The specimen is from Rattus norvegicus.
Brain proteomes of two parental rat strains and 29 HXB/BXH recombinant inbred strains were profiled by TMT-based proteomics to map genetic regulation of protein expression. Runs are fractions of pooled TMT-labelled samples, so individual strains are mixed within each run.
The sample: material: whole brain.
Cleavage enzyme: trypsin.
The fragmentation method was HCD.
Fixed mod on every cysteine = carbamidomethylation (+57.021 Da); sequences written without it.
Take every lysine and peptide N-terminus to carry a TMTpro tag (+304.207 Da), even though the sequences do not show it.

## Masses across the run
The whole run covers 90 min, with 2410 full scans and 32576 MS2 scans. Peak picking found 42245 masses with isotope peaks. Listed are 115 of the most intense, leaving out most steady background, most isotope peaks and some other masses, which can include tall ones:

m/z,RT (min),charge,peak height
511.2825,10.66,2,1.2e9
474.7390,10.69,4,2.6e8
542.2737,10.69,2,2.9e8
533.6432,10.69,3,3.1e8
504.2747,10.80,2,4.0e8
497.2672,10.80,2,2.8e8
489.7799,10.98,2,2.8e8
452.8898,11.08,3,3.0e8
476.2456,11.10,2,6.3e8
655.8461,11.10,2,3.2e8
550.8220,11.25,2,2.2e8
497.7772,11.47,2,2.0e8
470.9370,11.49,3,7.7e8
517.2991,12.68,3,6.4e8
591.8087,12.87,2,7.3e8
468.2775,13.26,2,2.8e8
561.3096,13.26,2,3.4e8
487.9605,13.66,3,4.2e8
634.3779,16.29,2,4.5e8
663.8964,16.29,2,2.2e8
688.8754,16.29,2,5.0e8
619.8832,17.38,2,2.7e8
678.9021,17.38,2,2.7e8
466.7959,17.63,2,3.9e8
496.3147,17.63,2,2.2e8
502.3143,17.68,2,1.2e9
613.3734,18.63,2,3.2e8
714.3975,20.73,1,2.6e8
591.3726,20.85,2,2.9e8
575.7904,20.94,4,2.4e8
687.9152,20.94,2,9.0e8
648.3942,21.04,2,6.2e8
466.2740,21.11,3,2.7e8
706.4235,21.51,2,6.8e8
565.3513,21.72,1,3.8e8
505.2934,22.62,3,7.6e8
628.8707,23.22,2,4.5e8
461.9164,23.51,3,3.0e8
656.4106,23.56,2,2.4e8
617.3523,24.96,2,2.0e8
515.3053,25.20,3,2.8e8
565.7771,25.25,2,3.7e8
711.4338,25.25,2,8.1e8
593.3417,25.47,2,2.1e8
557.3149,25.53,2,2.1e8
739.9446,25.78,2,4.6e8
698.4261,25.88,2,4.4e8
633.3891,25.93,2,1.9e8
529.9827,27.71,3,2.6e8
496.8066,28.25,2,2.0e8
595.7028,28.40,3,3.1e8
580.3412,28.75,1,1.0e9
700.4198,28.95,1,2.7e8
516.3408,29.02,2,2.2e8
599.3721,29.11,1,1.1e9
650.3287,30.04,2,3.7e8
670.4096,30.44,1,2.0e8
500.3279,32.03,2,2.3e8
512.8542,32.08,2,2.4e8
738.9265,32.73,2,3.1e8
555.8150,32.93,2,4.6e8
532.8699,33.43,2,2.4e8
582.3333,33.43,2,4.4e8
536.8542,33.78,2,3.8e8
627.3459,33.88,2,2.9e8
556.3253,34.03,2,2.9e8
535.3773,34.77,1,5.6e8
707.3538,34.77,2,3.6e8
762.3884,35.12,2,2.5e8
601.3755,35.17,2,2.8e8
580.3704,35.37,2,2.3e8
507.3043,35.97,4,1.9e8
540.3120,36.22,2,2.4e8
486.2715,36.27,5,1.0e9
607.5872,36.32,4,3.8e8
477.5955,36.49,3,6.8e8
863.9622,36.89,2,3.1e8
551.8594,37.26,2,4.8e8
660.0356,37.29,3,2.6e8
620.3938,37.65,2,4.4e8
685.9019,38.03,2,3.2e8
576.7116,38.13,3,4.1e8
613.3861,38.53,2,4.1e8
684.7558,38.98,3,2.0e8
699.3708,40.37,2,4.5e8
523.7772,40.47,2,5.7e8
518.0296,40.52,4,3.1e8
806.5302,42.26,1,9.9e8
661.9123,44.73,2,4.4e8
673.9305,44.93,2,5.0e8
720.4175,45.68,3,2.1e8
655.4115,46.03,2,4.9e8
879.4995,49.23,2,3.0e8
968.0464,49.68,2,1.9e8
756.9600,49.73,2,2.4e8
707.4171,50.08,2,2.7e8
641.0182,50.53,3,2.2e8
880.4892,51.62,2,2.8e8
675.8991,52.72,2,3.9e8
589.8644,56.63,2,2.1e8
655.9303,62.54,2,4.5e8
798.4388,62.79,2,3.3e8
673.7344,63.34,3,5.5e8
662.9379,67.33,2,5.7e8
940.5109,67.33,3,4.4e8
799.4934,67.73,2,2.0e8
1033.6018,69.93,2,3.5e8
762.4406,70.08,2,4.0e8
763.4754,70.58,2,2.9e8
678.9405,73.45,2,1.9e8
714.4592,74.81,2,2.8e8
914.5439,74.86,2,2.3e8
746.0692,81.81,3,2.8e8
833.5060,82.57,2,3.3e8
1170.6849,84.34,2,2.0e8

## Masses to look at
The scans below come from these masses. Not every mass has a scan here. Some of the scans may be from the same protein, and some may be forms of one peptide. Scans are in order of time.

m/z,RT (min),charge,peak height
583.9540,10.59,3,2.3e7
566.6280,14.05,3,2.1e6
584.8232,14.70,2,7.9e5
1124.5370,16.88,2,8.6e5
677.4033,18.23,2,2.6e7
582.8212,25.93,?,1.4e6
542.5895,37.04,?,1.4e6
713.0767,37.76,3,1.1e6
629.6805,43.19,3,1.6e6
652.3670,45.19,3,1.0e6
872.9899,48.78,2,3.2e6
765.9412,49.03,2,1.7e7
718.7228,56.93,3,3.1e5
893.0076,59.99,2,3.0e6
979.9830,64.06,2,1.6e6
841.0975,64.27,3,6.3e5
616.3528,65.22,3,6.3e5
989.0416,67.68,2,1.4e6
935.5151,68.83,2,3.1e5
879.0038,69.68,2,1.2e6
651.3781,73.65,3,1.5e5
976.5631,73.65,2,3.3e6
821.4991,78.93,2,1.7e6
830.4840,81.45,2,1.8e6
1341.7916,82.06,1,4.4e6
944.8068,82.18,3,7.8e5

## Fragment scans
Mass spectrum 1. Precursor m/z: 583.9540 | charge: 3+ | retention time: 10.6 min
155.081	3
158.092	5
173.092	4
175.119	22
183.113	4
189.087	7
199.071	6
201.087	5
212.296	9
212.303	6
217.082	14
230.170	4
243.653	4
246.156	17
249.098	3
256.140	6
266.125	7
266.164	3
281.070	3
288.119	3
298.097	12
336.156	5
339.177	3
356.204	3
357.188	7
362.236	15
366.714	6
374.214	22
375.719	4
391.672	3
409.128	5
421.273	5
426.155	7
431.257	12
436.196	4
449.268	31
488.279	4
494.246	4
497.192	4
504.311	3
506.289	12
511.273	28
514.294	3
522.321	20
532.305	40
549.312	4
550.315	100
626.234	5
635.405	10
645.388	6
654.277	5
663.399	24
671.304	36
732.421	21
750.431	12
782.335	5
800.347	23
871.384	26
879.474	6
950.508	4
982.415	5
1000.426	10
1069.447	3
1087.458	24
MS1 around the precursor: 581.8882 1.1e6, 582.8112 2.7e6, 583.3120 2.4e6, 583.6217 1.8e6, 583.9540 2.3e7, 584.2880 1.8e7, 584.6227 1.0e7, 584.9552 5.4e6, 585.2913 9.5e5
Fragment assignments: y1 +R (175.119), y2 +A (246.156), y3 +Q (374.214), y4 +H (511.273), y4++ (256.140), y5 +C (671.304), y5++ (336.156), y6 +E (800.347), y7 +A (871.384), y7++ (436.196), y8 +E (1000.426), y9 +S (1087.458), b1 +G (362.236), b2 +S (449.268), b3 +T (550.315), b4 +I (663.399), b5 +S (750.431), b6 +E (879.474), b7 +A (950.508), y1-NH3 (158.092), y3-H2O (356.204), y3-NH3 (357.188), y4-NH3 (494.246), y5-NH3 (654.277), y6-H2O (782.335), y6-H2O++ (391.672), y8-H2O (982.415), y9-H2O (1069.447), b2-H2O (431.257), b3-H2O (532.305), b4-H2O (645.388), b5-H2O (732.421), a2 (421.273), a3 (522.321), a4 (635.405), int EA-CO (173.092), int ST (189.087), int SE-H2O (199.071), int EA (201.087), int SE (217.082), int HQ (266.125), int SEA (288.119), int CH (298.097), int CHQ (426.155), int CHQA (497.192)
Top candidate: GSTISEAECHQAR, probability 0.99

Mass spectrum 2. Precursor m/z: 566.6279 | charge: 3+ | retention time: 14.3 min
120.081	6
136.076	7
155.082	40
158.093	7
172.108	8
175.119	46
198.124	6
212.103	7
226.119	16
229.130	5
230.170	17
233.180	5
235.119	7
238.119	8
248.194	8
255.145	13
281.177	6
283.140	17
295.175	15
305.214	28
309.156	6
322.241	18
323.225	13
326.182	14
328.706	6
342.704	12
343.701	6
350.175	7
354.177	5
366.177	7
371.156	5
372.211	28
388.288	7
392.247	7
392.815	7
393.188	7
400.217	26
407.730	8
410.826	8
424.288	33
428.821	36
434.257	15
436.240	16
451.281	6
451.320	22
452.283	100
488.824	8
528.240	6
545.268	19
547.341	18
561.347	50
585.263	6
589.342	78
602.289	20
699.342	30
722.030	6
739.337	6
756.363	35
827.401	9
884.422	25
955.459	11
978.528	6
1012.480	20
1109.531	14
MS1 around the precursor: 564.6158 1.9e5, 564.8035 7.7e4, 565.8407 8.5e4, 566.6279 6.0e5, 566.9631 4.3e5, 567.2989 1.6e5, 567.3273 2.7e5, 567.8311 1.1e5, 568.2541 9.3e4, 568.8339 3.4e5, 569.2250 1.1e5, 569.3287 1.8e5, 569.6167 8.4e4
Fragment assignments: y1 +R (175.119), y5 (545.268), y6 +G (602.289), y7 +P (699.342), y7++ (350.175), y8 +G (756.363), y9 +A (827.401), y10 +G (884.422), y11 +A (955.459), y12 +G (1012.480), y13 +P (1109.531), b1 +F (452.283), b2 +H (589.342), b2++ (295.175), b3++ +P (343.701), b4++ +G (372.211), b5++ +A (407.730), b6++ +G (436.240), y1-NH3 (158.093), y5-NH3 (528.240), y6-NH3 (585.263), y8-NH3 (739.337), a1 (424.288), a2 (561.347), int PG (155.082), int GPG (212.103), int PGA (226.119), int HP (235.119), int PGAG (283.140), int GPGP (309.156), int PGAGA (354.177), int PGTD (371.156), F immonium (120.081), whole tag (305.214)
Top candidate: FHPGAGAGPGPGTDR, probability 0.99

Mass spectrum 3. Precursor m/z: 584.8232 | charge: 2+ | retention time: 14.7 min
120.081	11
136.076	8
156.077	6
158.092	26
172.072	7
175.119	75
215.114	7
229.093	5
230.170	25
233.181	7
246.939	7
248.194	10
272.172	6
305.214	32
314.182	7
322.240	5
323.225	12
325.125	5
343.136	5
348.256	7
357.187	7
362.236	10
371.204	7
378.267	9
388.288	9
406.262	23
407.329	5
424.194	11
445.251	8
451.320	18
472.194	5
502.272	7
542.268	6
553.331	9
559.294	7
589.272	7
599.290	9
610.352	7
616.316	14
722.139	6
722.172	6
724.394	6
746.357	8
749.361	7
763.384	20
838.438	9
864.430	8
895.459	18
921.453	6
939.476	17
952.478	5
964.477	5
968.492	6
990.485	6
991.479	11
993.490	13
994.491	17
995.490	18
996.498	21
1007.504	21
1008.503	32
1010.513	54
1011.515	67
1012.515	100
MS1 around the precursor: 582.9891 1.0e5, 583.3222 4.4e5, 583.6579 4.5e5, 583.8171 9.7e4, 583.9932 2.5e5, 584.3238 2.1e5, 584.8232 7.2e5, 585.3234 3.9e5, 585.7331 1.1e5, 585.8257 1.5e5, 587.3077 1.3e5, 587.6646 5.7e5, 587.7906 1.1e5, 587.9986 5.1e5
Fragment assignments: y1 +R (175.119), y5 (445.251), y6 +G (502.272), y7 +G (559.294), y8 +G (616.316), y9 +F (763.384), b1 +T (406.262), b2 +F (553.331), b3 +G (610.352), b5 +GG (724.394), b7 +GG (838.438), b8 +G (895.459), y1-NH3 (158.092), y3-NH3 (314.182), y4-NH3 (371.204), y7-NH3 (542.268), y8-NH3 (599.290), y9-NH3 (746.357), a1 (378.267), int GGG (172.072), int GGGG (229.093), F immonium (120.081), whole tag (305.214)
Top candidate: TFGGGGGGVR, probability 0.99

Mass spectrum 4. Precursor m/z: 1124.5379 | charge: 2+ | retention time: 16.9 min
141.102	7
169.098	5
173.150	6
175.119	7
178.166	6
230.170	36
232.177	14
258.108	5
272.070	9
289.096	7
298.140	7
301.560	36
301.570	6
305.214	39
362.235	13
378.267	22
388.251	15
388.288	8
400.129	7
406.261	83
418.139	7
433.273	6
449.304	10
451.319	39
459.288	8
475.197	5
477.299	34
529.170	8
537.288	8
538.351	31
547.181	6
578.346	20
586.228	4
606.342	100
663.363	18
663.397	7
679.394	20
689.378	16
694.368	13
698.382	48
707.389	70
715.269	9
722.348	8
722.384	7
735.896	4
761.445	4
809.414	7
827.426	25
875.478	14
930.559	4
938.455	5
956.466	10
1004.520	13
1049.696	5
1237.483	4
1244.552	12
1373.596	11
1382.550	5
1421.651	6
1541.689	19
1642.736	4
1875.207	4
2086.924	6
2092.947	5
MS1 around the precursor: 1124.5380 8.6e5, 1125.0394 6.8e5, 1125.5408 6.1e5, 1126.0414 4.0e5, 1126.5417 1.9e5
Fragment assignments: y1 +K (451.319), y2 +S (538.351), y3 +C (698.382), y4 +E (827.426), y5 +E (956.466), y7 +CQ (1244.552), y8 +E (1373.596), y10 +PA (1541.689), y11 +T (1642.736), b1 +T (406.261), b2 +A (477.299), b3 +E (606.342), b4 +T (707.389), b6 +PA (875.478), b7 +E (1004.520), b10 +CQE (1421.651), y4-H2O (809.414), y5-H2O (938.455), b2-H2O (459.288), b4-H2O (689.378), a1 (378.267), a2 (449.304), a3 (578.346), a4 (679.394), int PA-CO (141.102), int PA (169.098), int QE (258.108), int CQ (289.096), int PAE (298.140), int ECQ-H2O (400.129), int ECQ (418.139), int ECQE (547.181), int PAECQ (586.228), int PAECQE (715.269), whole tag (305.214)
Top candidate: TAETPAECQEECSK, probability 0.99

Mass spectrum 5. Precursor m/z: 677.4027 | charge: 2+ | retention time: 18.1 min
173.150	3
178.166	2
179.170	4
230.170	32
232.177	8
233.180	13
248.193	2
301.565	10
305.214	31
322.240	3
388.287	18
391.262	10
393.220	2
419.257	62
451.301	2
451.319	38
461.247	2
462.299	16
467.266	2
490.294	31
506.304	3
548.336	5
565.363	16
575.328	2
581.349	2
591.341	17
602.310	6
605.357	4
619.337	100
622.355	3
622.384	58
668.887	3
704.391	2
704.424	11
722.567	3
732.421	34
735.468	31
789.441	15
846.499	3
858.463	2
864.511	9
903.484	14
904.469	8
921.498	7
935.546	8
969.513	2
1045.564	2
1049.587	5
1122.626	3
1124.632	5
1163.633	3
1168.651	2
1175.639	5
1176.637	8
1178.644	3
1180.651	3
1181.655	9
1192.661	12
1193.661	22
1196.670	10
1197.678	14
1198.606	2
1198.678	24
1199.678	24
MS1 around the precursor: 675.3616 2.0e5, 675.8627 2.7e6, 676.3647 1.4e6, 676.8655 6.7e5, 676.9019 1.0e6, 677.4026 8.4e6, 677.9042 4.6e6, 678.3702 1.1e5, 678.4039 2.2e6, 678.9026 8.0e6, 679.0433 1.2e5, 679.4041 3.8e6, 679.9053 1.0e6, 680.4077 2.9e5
Fragment assignments: y1 +K (451.319), y2 +N (565.363), y3 +G (622.384), y4 +I (735.468), y5 +E (864.511), y6 +A (935.546), b1 +N (419.257), b2 +A (490.294), b3 +E (619.337), b4 +I (732.421), b5 +G (789.441), b6 +N (903.484), y2-NH3 (548.336), y3-NH3 (605.357), y5-H2O (846.499), b3-NH3 (602.310), a1 (391.262), a2 (462.299), a3 (591.341), a4 (704.424), precursor-NH3++ (668.887), whole tag (305.214)
Top candidate: NAEIGNK, probability 0.99

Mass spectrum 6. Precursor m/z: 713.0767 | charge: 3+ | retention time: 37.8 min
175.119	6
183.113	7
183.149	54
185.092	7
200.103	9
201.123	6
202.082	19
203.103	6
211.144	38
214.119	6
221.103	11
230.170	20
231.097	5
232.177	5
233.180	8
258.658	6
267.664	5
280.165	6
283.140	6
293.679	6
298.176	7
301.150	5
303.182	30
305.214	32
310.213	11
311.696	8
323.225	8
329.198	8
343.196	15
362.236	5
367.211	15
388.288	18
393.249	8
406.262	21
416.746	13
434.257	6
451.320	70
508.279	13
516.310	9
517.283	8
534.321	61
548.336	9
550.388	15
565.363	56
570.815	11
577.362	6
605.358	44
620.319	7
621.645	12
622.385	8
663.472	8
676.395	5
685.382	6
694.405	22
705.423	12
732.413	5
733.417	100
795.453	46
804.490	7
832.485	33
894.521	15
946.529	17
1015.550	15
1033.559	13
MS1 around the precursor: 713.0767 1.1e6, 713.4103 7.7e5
Fragment assignments: y1 +K (451.320), y2 +N (565.363), y3 +E (694.405), y4 +T (795.453), y5 +V (894.521), b1 +T (406.262), b2 +Q (534.321), b3 +A (605.358), b4 +Q (733.417), b5 +V (832.485), b6 +N (946.529), b7 +S (1033.559), y2-NH3 (548.336), y3-H2O (676.395), b2-H2O (516.310), b7-H2O (1015.550), a3 (577.362), a4 (705.423), a5 (804.490), int VT-H2O (183.113), int PI-CO (183.149), int SP (185.092), int QA (200.103), int VT (201.123), int NS (202.082), int TE-CO (203.103), int PI (211.144), int VN (214.119), int TE (231.097), int SPI-H2O (280.165), int VNS-H2O (283.140), int SPI (298.176), int VNS (301.150), int PIV (310.213), whole tag (305.214)
Top candidate: TQAQVNSPIVTENK, probability 0.99

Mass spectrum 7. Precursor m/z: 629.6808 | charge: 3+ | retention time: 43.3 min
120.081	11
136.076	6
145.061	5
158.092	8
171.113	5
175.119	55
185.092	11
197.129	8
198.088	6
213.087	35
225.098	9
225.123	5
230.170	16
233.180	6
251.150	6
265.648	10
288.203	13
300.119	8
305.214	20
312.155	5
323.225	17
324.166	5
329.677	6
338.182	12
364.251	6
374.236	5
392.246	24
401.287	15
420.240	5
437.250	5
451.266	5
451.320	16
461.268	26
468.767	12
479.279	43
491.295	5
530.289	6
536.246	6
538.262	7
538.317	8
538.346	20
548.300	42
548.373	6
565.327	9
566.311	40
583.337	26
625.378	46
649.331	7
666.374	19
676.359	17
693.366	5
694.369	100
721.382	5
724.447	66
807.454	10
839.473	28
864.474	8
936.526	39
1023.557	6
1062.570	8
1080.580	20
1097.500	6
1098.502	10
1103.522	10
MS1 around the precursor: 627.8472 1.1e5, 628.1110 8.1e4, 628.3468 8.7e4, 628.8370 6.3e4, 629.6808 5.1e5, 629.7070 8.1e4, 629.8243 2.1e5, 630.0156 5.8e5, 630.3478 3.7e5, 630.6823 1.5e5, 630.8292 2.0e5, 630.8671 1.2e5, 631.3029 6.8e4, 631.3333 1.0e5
Fragment assignments: y1 +R (175.119), y2 +I (288.203), y3 +L (401.287), y4 +H (538.346), y5 +S (625.378), y6 +V (724.447), y7 +D (839.473), y7++ (420.240), y8 +P (936.526), y8++ (468.767), y9 +S (1023.557), y10 +G (1080.580), b1 +S (392.246), b2 +S (479.279), b3 +S (566.311), b4 +Q (694.369), b5 +L (807.454), b6 +G (864.474), y1-NH3 (158.092), y10-H2O (1062.570), b2-H2O (461.268), b3-H2O (548.300), b4-H2O (676.359), a1 (364.251), a3 (538.317), a4 (666.374), int GS (145.061), int LG (171.113), int SP (185.092), int PD (213.087), int SH (225.098), int HL (251.150), int SPD (300.119), int PDV (312.155), int VSH (324.166), int SHL (338.182), int VSHL (437.250), int SHLI (451.266), int PDVSH (536.246), int PDVSHL (649.331), whole tag (305.214)
Top candidate: SSSQLGSPDVSHLIR, probability 0.99

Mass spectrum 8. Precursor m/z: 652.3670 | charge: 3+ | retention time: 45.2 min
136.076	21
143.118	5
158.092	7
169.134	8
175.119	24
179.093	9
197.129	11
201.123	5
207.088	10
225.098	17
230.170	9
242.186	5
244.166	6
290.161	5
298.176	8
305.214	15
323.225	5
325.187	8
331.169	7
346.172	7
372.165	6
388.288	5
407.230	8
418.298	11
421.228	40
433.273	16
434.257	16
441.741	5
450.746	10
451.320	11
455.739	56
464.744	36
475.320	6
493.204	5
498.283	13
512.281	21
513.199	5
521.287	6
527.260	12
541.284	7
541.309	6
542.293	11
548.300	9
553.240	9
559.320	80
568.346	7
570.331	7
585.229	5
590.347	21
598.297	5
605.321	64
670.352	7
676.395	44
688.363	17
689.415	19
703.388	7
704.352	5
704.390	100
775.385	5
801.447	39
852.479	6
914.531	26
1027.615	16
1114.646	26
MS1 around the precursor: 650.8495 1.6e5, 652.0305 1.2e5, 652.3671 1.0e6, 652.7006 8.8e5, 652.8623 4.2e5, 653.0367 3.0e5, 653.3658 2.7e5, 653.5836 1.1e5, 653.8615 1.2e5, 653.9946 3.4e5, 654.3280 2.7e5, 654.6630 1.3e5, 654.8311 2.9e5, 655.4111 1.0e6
Fragment assignments: y1 +R (175.119), y5 (559.320), y6 +E (688.363), y7 +I (801.447), y8 +I (914.531), y9 +L (1027.615), y10 +S (1114.646), b1 +E (434.257), b2 +N (548.300), b3 +G (605.321), b4 +V (704.390), b5++ +H (421.228), b6++ +S (464.744), b7++ +L (521.287), y1-NH3 (158.092), y3-NH3 (346.172), y5-H2O (541.309), y5-NH3 (542.293), y6-H2O (670.352), b6-H2O++ (455.739), b7-H2O++ (512.281), a4 (676.395), int PV-CO (169.134), int PV (197.129), int SL (201.123), int HS-H2O (207.088), int HS (225.098), int PVT (298.176), whole tag (305.214)
Top candidate: ENGVHSLIIEPVTSR, probability 0.99

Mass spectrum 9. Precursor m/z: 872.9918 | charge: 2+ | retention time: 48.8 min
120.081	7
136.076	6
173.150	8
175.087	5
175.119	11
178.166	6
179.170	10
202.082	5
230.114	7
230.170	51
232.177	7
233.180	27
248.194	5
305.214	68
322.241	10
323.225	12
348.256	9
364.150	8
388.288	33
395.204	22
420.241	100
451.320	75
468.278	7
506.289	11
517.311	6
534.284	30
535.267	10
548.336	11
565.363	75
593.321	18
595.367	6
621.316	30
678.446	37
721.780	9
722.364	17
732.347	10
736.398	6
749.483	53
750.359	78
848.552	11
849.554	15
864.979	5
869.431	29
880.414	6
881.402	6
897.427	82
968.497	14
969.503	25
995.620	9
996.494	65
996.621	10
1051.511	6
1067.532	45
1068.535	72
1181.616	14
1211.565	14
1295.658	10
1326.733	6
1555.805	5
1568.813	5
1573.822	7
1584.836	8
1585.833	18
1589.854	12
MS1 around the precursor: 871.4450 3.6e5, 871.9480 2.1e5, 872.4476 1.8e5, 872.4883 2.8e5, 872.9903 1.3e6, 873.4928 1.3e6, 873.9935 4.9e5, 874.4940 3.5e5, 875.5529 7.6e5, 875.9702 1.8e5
Fragment assignments: y1 +K (451.320), y2 +N (565.363), y3 +L (678.446), y4 +A (749.483), y5 +V (848.552), y6 +F (995.620), b1 +D (420.241), b2 +N (534.284), b3 +S (621.316), b4 +E (750.359), b5 +F (897.427), b6 +V (996.494), b7 +A (1067.532), y2-NH3 (548.336), b4-H2O (732.347), a2 (506.289), a3 (593.321), a4 (722.364), a5 (869.431), a6 (968.497), int NS (202.082), int SEF (364.150), F immonium (120.081), whole tag (305.214), y6 13C (996.621)
Top candidate: DNSEFVALNK, probability 0.99

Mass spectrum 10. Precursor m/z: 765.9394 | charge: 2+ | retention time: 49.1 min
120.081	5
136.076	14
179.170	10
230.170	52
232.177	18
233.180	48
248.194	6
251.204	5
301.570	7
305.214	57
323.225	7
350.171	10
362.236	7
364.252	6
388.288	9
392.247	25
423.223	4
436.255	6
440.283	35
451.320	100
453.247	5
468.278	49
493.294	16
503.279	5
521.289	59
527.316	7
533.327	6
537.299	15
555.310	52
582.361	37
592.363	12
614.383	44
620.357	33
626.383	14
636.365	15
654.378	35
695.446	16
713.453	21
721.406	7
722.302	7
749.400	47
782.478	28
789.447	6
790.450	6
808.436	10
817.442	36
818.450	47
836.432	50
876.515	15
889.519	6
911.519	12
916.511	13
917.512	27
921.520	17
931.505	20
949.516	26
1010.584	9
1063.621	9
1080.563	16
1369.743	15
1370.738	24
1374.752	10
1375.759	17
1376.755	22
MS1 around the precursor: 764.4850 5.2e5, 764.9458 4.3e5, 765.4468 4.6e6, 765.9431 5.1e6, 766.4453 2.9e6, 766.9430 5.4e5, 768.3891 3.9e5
Fragment assignments: y1 +K (451.320), y2 +M (582.361), y3 +L (695.446), y4 +S (782.478), y5 +E (911.519), y6 +V (1010.584), b1 +S (392.247), b2 +E (521.289), b3 +V (620.357), b4 +E (749.400), b5 +S (836.432), b6 +L (949.516), b7 +M (1080.563), b2-H2O (503.279), b6-H2O (931.505), a1 (364.252), a2 (493.294), a3 (592.363), a4 (721.406), a5 (808.436), a6 (921.520), whole tag (305.214)
Top candidate: SEVESLMK, probability 0.99

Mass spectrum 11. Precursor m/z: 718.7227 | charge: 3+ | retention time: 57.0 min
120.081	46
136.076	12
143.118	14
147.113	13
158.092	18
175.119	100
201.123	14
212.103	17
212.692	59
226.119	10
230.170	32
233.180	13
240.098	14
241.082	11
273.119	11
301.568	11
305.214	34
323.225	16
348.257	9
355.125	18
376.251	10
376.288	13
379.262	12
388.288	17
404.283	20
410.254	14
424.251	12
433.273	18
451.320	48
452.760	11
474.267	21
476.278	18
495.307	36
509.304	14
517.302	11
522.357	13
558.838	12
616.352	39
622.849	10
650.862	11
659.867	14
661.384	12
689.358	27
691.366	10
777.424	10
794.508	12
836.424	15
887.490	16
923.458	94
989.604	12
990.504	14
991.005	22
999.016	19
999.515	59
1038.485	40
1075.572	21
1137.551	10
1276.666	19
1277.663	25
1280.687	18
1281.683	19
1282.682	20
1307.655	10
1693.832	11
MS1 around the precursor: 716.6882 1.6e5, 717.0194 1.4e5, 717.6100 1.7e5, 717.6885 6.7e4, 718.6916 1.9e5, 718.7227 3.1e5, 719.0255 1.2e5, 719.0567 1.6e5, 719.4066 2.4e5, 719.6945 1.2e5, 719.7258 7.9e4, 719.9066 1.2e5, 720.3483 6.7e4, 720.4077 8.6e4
Fragment assignments: y1 +R (175.119), y4 +GLE (474.267), y6 +SQ (689.358), y7 +F (836.424), y8 +S (923.458), y9 +D (1038.485), y10 +V (1137.551), y12 +GL (1307.655), y16 (1693.832), b5++ (424.251), b6++ +G (452.760), b7++ +L (509.304), b8++ +V (558.838), b9++ +D (616.352), b10++ +S (659.867), y1-NH3 (158.092), b6-NH3 (887.490), b10-H2O++ (650.862), int SQG (273.119), F immonium (120.081), whole tag (305.214)
Top candidate: RVGTEGLVDSFSQGLER, probability 0.99

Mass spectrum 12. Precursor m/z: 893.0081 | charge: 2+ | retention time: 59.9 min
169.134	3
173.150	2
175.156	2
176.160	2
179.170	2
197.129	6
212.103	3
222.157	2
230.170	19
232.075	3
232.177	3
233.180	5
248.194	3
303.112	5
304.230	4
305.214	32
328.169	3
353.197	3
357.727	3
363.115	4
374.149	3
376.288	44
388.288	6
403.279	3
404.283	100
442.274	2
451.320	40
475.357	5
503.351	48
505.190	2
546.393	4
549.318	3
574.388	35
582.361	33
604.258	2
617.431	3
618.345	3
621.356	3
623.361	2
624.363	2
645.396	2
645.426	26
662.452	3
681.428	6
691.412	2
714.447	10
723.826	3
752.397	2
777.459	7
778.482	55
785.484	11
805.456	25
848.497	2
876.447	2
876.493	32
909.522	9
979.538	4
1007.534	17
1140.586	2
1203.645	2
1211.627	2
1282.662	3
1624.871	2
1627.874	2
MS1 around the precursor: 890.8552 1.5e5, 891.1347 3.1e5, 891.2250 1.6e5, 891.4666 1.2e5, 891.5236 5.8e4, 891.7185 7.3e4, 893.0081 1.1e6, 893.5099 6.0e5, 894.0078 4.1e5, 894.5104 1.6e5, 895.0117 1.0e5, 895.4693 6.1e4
Fragment assignments: y1 +K (451.320), y2 +M (582.361), y3 +V (681.428), y4 +P (778.482), y5 +M (909.522), y7 +CA (1140.586), y8 +A (1211.627), y9 +A (1282.662), b1 +V (404.283), b2 +V (503.351), b3 +A (574.388), b4 +A (645.426), b5 +C (805.456), b6 +A (876.493), b7 +M (1007.534), b9 +PV (1203.645), a1 (376.288), a2 (475.357), a3 (546.393), a4 (617.431), a5 (777.459), a6 (848.497), a7 (979.538), int PV-CO (169.134), int PV (197.129), int AC (232.075), int AAC (303.112), int MPV (328.169), int CAM (363.115), int AACA (374.149), whole tag (305.214)
Top candidate: VVAACAMPVMK, probability 0.99

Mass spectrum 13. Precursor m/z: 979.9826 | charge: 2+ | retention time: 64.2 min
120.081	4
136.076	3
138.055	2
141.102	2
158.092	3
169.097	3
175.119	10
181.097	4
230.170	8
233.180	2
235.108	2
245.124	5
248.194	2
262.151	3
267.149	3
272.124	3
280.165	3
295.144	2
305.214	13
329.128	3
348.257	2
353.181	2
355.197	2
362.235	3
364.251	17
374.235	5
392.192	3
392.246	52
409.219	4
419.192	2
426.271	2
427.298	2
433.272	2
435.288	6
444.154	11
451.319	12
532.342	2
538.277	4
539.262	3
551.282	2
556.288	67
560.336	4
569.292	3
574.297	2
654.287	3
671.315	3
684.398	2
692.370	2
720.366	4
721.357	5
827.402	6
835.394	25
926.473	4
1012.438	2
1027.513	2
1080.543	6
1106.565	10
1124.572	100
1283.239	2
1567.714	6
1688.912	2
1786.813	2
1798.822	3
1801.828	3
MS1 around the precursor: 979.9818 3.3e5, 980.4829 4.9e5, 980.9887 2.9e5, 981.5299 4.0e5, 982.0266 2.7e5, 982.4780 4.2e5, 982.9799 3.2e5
Fragment assignments: y1 +R (175.119), y2 +S (262.151), y3 +F (409.219), y4 +F (556.288), y5 +D (671.315), y7 +GV (827.402), y8 +V (926.473), y9 +T (1027.513), y10 +P (1124.572), y14 (1567.714), b1 +S (392.246), b3 +PA (560.336), b4 +C (720.366), b5 +D (835.394), y1-NH3 (158.092), y2-NH3 (245.124), y3-NH3 (392.192), y4-H2O (538.277), y4-NH3 (539.262), y5-NH3 (654.287), y10-H2O (1106.565), a1 (364.251), a3 (532.342), a4 (692.370), int PA-CO (141.102), int PA (169.097), int FS (235.108), int FF-CO (267.149), int GVD (272.124), int FF (295.144), int PAC (329.128), int PTVG (355.197), int GVDF (419.192), int PACD (444.154), int PTVGVD (569.292), F immonium (120.081), whole tag (305.214)
Top candidate: SPACDPTVGVDFFSR, probability 0.99

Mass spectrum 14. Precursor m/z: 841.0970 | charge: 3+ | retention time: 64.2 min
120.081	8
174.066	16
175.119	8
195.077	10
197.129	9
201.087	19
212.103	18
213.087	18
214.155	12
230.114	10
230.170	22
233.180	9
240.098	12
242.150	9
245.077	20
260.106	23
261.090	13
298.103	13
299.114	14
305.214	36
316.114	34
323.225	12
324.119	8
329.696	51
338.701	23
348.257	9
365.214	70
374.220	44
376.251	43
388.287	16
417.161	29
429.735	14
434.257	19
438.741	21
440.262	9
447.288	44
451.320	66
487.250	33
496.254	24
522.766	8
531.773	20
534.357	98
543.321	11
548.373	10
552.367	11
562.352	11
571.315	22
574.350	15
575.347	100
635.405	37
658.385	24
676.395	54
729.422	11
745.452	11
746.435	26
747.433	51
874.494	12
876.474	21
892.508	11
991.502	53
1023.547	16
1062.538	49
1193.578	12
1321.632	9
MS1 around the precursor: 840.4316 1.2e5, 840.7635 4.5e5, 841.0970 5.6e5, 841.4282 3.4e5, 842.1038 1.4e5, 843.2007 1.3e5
Fragment assignments: y1 +K (451.320), y2 +T (552.367), b1 +A (376.251), b2 +A (447.288), b3 +Q (575.347), b4 +T (676.395), b5 +A (747.433), b6 +E (876.474), b7 +D (991.502), b8 +A (1062.538), b9 +M (1193.578), b10 +Q (1321.632), y2-H2O (534.357), y6-CH4SO (1023.547), b4-H2O (658.385), b5-H2O (729.422), a1 (348.257), int AE (201.087), int QT-H2O (212.103), int QI-CO (214.155), int QT (230.114), int QI (242.150), int ED (245.077), int MQ (260.106), int AED-H2O (298.103), int AED (316.114), int TAED (417.161), whole tag (305.214)
Top candidate: AAQTAEDAMQIM[+15.9949]EQMTK, probability 0.60; or AAQTAEDAMQIMEQM[+15.9949]TK, probability 0.25
Localization is not certain.

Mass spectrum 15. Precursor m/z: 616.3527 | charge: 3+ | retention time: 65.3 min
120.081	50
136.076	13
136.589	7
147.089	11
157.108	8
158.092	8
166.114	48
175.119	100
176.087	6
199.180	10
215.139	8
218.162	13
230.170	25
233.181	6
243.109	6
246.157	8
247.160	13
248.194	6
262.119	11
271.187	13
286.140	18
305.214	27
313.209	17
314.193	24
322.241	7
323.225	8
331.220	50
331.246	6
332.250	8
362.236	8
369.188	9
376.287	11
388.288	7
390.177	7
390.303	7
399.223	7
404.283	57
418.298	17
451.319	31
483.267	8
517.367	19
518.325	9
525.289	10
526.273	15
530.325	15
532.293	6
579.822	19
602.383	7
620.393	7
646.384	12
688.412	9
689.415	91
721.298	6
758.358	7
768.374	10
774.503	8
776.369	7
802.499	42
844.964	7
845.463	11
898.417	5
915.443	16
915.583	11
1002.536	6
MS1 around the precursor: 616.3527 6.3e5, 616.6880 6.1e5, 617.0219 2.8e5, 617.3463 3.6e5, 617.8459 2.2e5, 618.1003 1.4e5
Fragment assignments: y1 +R (175.119), y2 +R (331.220), y2++ (166.114), y9++ (579.822), b1 +V (404.283), b2 +L (517.367), b4 +GD (689.415), b5 +L (802.499), b6 +I (915.583), y1-H2O (157.108), y1-NH3 (158.092), y2-H2O (313.209), y2-NH3 (314.193), y4-H2O (525.289), y4-NH3 (526.273), y6-NH3 (768.374), y7-NH3 (915.443), a1 (376.287), a5 (774.503), int NQ (243.109), int FN (262.119), int LGD (286.140), int PDR (369.188), int FNQ (390.177), int LGDL (399.223), F immonium (120.081), whole tag (305.214)
Top candidate: VLGDLIFNQPDRR, probability 0.99

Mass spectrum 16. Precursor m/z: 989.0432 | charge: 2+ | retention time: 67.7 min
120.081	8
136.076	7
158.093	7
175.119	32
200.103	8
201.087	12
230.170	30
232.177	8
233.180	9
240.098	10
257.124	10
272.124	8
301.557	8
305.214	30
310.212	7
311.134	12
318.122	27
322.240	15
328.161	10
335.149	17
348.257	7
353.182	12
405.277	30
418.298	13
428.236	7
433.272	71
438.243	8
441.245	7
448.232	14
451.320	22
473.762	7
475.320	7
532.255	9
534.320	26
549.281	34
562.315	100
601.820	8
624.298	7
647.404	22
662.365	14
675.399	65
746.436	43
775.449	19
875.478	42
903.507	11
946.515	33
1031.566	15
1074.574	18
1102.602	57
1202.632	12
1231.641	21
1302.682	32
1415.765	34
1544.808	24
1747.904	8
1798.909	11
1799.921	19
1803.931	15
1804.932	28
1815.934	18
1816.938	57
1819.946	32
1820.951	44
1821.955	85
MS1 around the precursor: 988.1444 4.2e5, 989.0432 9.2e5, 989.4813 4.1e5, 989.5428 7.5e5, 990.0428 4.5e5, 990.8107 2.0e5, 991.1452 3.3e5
Fragment assignments: y1 +R (175.119), y2 +C (335.149), y3 +I (448.232), y4 +T (549.281), y5 +I (662.365), y6 +L (775.449), y7 +Q (903.507), y8 +Q (1031.566), y9 +A (1102.602), y10 +E (1231.641), y11 +A (1302.682), y12 +I (1415.765), y13 +E (1544.808), b1 +Q (433.272), b2 +E (562.315), b3 +I (675.399), b4 +A (746.436), b5 +E (875.478), b6 +A (946.515), b7 +Q (1074.574), b8 +Q (1202.632), y1-NH3 (158.093), y2-NH3 (318.122), y4-NH3 (532.255), a1 (405.277), a2 (534.320), a3 (647.404), int AQ (200.103), int AE (201.087), int QQ (257.124), int AEA (272.124), int AQQ (328.161), int AQQL (441.245), whole tag (305.214)
Top candidate: QEIAEAQQLITICR, probability 0.99

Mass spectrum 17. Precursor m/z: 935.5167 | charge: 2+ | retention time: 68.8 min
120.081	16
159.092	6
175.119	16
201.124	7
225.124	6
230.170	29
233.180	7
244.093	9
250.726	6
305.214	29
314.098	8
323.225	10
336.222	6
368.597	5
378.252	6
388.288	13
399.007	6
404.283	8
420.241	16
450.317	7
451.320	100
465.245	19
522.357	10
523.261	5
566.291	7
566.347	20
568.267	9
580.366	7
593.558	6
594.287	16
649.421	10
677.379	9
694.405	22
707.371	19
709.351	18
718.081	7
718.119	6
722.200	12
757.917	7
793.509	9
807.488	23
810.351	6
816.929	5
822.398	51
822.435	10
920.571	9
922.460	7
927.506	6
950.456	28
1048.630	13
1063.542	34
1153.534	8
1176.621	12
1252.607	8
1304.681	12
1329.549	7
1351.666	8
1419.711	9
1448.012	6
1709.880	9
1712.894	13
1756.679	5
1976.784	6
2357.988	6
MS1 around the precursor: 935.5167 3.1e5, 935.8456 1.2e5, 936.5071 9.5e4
Fragment assignments: y1 +K (451.320), y2 +D (566.347), y3 +Q (694.405), y4 +L (807.488), y5 +L (920.571), y6 +Q (1048.630), b1 +C (465.245), b2 +E (594.287), b3 +L (707.371), b4 +D (822.398), b5 +Q (950.456), b6 +L (1063.542), b7 +L (1176.621), b8 +Q (1304.681), b9 +D (1419.711), y3-NH3 (677.379), a2 (566.291), a5 (922.460), int DQ (244.093), whole tag (305.214)
Top candidate: CELDQLLQDK, probability 0.99

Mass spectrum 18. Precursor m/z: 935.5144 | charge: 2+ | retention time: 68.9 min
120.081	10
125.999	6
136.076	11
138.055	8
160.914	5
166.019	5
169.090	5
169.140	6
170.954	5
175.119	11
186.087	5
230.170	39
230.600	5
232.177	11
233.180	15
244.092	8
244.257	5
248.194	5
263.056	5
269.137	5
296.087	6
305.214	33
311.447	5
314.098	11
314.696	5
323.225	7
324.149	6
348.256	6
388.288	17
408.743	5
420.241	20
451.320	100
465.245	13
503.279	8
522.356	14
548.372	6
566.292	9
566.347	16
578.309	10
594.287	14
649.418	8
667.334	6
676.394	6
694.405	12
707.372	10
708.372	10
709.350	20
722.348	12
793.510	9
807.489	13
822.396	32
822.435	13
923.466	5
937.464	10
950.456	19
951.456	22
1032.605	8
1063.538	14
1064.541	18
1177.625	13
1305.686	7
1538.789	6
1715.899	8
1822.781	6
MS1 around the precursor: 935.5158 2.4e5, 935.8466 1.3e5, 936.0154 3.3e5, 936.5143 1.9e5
Same precursor as scan 17 and at about the same time. The peaks in common include scan 17's b3, b4, b5, b6, y1, y2, y3 and y4.
Fragment assignments: y1 +K (451.320), y2 +D (566.347), y3 +Q (694.405), y4 +L (807.489), b1 +C (465.245), b2 +E (594.287), b3 +L (707.372), b4 +D (822.396), b5 +Q (950.456), b6 +L (1063.538), y3-H2O (676.394), a2 (566.292), whole tag (305.214), b5 13C (951.456), b6 13C (1064.541)
Top candidate: CELDQLLQDK, probability 0.99

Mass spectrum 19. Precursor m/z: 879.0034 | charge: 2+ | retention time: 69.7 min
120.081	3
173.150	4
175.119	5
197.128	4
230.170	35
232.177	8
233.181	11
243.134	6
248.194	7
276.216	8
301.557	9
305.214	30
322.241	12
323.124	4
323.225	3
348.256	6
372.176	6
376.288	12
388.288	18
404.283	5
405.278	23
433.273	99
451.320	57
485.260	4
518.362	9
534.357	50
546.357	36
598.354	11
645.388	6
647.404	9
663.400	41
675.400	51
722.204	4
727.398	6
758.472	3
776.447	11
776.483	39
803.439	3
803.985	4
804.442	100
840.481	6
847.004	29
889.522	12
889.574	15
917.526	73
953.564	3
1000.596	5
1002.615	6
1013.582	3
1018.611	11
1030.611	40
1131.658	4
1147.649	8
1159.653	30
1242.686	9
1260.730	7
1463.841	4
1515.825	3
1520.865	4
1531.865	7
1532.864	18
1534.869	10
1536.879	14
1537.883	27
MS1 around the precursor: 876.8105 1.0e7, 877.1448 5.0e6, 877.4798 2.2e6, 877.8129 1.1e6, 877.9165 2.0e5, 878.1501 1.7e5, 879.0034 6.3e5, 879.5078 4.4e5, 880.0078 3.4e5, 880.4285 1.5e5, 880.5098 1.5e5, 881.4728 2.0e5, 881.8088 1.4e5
Fragment assignments: y1 +K (451.320), y2 +M[+15.9949] (598.354), y3 +E (727.398), y4 +L (840.481), y5 +I (953.564), b1 +Q (433.273), b2 +L (546.357), b3 +E (675.400), b4 +E (804.442), b5 +I (917.526), b6 +L (1030.611), b7 +E (1159.653), y2-CH4SO (534.357), y3-CH4SO (663.400), y4-CH4SO (776.483), y6-CH4SO (1018.611), y7-CH4SO (1147.649), y8-CH4SO (1260.730), b6-NH3 (1013.582), b8-CH4SO (1242.686), a1 (405.278), a2 (518.362), a3 (647.404), a4 (776.447), a6 (1002.615), a7 (1131.658), precursor-CH4SO++ (847.004), int LE (243.134), int LEE (372.176), int LEEI (485.260), whole tag (305.214)
Top candidate: QLEEILEM[+15.9949]K, probability 0.99

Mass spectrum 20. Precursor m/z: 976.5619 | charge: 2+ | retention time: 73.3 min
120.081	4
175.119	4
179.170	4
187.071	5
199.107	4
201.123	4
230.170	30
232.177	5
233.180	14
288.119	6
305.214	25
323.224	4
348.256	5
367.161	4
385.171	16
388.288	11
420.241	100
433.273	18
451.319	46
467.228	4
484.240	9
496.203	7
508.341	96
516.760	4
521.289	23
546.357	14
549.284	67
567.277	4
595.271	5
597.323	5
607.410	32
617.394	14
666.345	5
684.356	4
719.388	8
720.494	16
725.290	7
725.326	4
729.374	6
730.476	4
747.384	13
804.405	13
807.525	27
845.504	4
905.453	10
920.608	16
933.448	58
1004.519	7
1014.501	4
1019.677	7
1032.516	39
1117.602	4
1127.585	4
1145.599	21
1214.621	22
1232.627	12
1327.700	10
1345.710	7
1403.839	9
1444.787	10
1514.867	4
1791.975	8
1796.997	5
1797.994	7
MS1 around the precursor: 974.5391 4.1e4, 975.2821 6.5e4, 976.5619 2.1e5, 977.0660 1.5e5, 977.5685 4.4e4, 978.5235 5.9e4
Fragment assignments: y1 +K (451.319), y2 +G (508.341), y3 +V (607.410), y4 +L (720.494), y5 +S (807.525), y6 +L (920.608), y7 +V (1019.677), y11 (1403.839), b1 +D (420.241), b2 +E (549.284), b4 +PT (747.384), b5 +G (804.405), b6 +E (933.448), b7 +V (1032.516), b8 +L (1145.599), b9 +S (1232.627), b10 +L (1345.710), b11 +V (1444.787), y12-H2O (1514.867), b4-H2O (729.374), b7-H2O (1014.501), b8-H2O (1127.585), b9-H2O (1214.621), b10-H2O (1327.700), a2 (521.289), a4 (719.388), a6 (905.453), a7 (1004.519), a8 (1117.602), int GE (187.071), int PT (199.107), int LS (201.123), int TGE (288.119), int EPTG (385.171), int PTGEV (484.240), int PTGEVL (597.323), whole tag (305.214)
Top candidate: DEPTGEVLSLVGK, probability 0.99

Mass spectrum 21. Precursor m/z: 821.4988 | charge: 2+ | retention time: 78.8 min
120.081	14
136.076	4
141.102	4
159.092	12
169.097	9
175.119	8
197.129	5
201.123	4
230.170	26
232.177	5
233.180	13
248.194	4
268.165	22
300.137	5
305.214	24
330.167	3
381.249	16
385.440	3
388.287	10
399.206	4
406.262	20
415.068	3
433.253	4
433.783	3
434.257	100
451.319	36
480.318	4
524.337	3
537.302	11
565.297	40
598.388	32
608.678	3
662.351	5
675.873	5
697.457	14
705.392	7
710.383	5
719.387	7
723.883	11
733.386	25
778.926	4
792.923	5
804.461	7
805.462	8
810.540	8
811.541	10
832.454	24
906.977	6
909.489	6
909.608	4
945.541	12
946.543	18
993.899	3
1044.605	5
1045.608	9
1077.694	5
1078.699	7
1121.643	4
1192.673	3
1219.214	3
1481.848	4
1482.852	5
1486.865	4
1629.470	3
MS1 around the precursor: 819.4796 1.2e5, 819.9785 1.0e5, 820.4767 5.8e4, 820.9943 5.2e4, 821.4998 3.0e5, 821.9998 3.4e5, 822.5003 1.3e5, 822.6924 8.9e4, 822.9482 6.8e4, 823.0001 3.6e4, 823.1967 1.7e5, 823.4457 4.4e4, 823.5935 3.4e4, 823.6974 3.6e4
Fragment assignments: y1 +K (451.319), y2 +F (598.388), y3 +V (697.457), y4 +L (810.540), y5 +V (909.608), y7 +PA (1077.694), b1 +E (434.257), b2 +M (565.297), b3 +P (662.351), b4 +A (733.386), b5 +V (832.454), b6 +L (945.541), b7 +V (1044.605), a1 (406.262), a2 (537.302), a4 (705.392), a5 (804.461), int PA-CO (141.102), int PA (169.097), int PAV (268.165), int MPA (300.137), int PAVL (381.249), int MPAV (399.206), int PAVLV (480.318), F immonium (120.081), whole tag (305.214)
Top candidate: EMPAVLVFK, probability 0.99

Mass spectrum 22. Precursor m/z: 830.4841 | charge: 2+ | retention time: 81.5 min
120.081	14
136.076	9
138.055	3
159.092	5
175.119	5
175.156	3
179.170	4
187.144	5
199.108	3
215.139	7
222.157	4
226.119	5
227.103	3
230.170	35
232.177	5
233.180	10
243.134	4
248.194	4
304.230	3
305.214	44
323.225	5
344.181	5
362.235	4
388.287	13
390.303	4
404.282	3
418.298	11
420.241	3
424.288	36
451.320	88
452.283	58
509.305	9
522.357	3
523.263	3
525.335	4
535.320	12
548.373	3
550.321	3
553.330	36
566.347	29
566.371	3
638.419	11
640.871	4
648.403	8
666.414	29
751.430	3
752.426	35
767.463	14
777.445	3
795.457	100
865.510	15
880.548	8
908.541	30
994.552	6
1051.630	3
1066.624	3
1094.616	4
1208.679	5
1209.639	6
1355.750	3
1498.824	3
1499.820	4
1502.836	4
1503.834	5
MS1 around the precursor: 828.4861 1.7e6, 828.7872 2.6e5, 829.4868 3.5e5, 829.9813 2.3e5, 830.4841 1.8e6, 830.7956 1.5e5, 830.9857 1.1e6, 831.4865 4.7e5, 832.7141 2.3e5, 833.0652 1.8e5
Fragment assignments: y1 +K (451.320), y2 +D (566.347), y3 +W (752.426), y4 +I (865.510), y5 +E (994.552), y7 +TL (1208.679), b1 +F (452.283), b2 +T (553.330), b3 +L (666.414), b4 +E (795.457), b5 +I (908.541), b6 +W (1094.616), b7 +D (1209.639), b2-H2O (535.320), b3-H2O (648.403), b4-H2O (777.445), a1 (424.288), a2 (525.335), a3 (638.419), a4 (767.463), a5 (880.548), a6 (1066.624), int TL-CO (187.144), int TL (215.139), int LE (243.134), int TLE (344.181), F immonium (120.081), W immonium (159.092), whole tag (305.214)
Top candidate: FTLEIWDK, probability 0.99

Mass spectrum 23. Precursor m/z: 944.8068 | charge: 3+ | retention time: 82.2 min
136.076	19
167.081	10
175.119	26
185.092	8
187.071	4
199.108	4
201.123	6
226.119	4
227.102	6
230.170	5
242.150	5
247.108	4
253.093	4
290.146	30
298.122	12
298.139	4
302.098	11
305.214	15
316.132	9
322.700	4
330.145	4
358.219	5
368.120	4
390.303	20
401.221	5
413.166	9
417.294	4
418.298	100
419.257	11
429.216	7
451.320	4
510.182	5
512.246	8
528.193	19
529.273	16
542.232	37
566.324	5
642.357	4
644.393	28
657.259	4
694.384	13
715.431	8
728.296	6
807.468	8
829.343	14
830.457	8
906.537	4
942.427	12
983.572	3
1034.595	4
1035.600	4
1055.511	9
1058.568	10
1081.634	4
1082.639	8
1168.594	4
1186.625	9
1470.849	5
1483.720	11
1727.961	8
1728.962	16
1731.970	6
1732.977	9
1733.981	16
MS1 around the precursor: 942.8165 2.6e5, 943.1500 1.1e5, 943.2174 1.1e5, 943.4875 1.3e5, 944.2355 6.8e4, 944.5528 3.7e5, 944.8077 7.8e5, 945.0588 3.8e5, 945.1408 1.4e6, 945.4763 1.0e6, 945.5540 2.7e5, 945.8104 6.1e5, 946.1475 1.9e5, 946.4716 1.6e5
Fragment assignments: y1 +R (175.119), y2 +D (290.146), y4 +HD (542.232), y5 +D (657.259), y6 +A (728.296), y7 +T (829.343), y8 +L (942.427), y9 +L (1055.511), y10 +L (1168.594), y13 +PSM (1483.720), b1 +L (418.298), b3 +PE (644.393), b4 +A (715.431), b5 +D (830.457), b7 +DI (1058.568), b8 +Q (1186.625), a1 (390.303), int PS-H2O (167.081), int PS (185.092), int AD (187.071), int PE-CO (199.108), int PE (227.102), int IQ (242.150), int DH (253.093), int PSM-H2O (298.122), int PEA (298.139), int ADD (302.098), int PSM (316.132), int MLL (358.219), int DHD (368.120), int PEAD (413.166), int PSML (429.216), int PEADD (528.193), Y immonium (136.076), whole tag (305.214)
Top candidate: LPEADDIQYPSMLLLTADHDDR, probability 0.99
Likely also present: NFQIVQLVIPQER, charge 2, m/z 944.55; its peaks: y4 (529.273), b2 (566.324), y5 (642.357), b3 (694.384), b4 (807.468), b5 (906.537), b6 (1034.595), y9 (1081.634)

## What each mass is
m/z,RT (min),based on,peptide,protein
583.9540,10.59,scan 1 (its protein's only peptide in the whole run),GSTISEAECHQAR,Phf24 (rests on one peptide)
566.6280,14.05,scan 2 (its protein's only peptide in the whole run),FHPGAGAGPGPGTDR,Tbr1 (rests on one peptide)
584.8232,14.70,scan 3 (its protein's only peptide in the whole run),TFGGGGGGVR,Tdrd3 (rests on one peptide)
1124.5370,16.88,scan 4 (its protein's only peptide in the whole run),TAETPAECQEECSK,Tnks1bp1 (rests on one peptide)
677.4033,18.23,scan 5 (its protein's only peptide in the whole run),NAEIGNK,Stt3b (rests on one peptide)
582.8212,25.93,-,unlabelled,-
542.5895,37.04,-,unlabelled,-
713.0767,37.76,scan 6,TQAQVNSPIVTENK,Arhgap32
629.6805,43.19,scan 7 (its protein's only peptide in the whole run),SSSQLGSPDVSHLIR,Tanc2 (rests on one peptide)
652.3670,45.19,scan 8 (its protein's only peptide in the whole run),ENGVHSLIIEPVTSR,Palld (rests on one peptide)
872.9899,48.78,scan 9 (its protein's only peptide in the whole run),DNSEFVALNK,Nol9 (rests on one peptide)
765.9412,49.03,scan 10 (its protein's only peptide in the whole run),SEVESLMK,Arhgap26 (rests on one peptide)
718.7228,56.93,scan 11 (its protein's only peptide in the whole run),RVGTEGLVDSFSQGLER,Ppp6r2 (rests on one peptide)
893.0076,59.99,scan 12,VVAACAMPVMK,Ndufs1
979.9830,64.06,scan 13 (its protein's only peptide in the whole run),SPACDPTVGVDFFSR,Rab39a (rests on one peptide)
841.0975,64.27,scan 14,AAQTAEDAMQIM[+15.9949]EQMTK (site uncertain),Clip1
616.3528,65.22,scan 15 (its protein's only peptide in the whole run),VLGDLIFNQPDRR,Dcakd (rests on one peptide)
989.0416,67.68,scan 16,QEIAEAQQLITICR,Copa
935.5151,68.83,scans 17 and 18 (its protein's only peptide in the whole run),CELDQLLQDK,Dhx57 (rests on one peptide)
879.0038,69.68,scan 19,QLEEILEM[+15.9949]K,Erc2
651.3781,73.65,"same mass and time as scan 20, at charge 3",DEPTGEVLSLVGK,Snrnp200
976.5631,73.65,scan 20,DEPTGEVLSLVGK,Snrnp200
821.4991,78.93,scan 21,EMPAVLVFK,Tmx3
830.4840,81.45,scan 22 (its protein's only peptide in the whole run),FTLEIWDK,Arfgef1 (rests on one peptide)
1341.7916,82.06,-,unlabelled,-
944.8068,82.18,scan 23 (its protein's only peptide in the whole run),LPEADDIQYPSMLLLTADHDDR,Prep (rests on one peptide)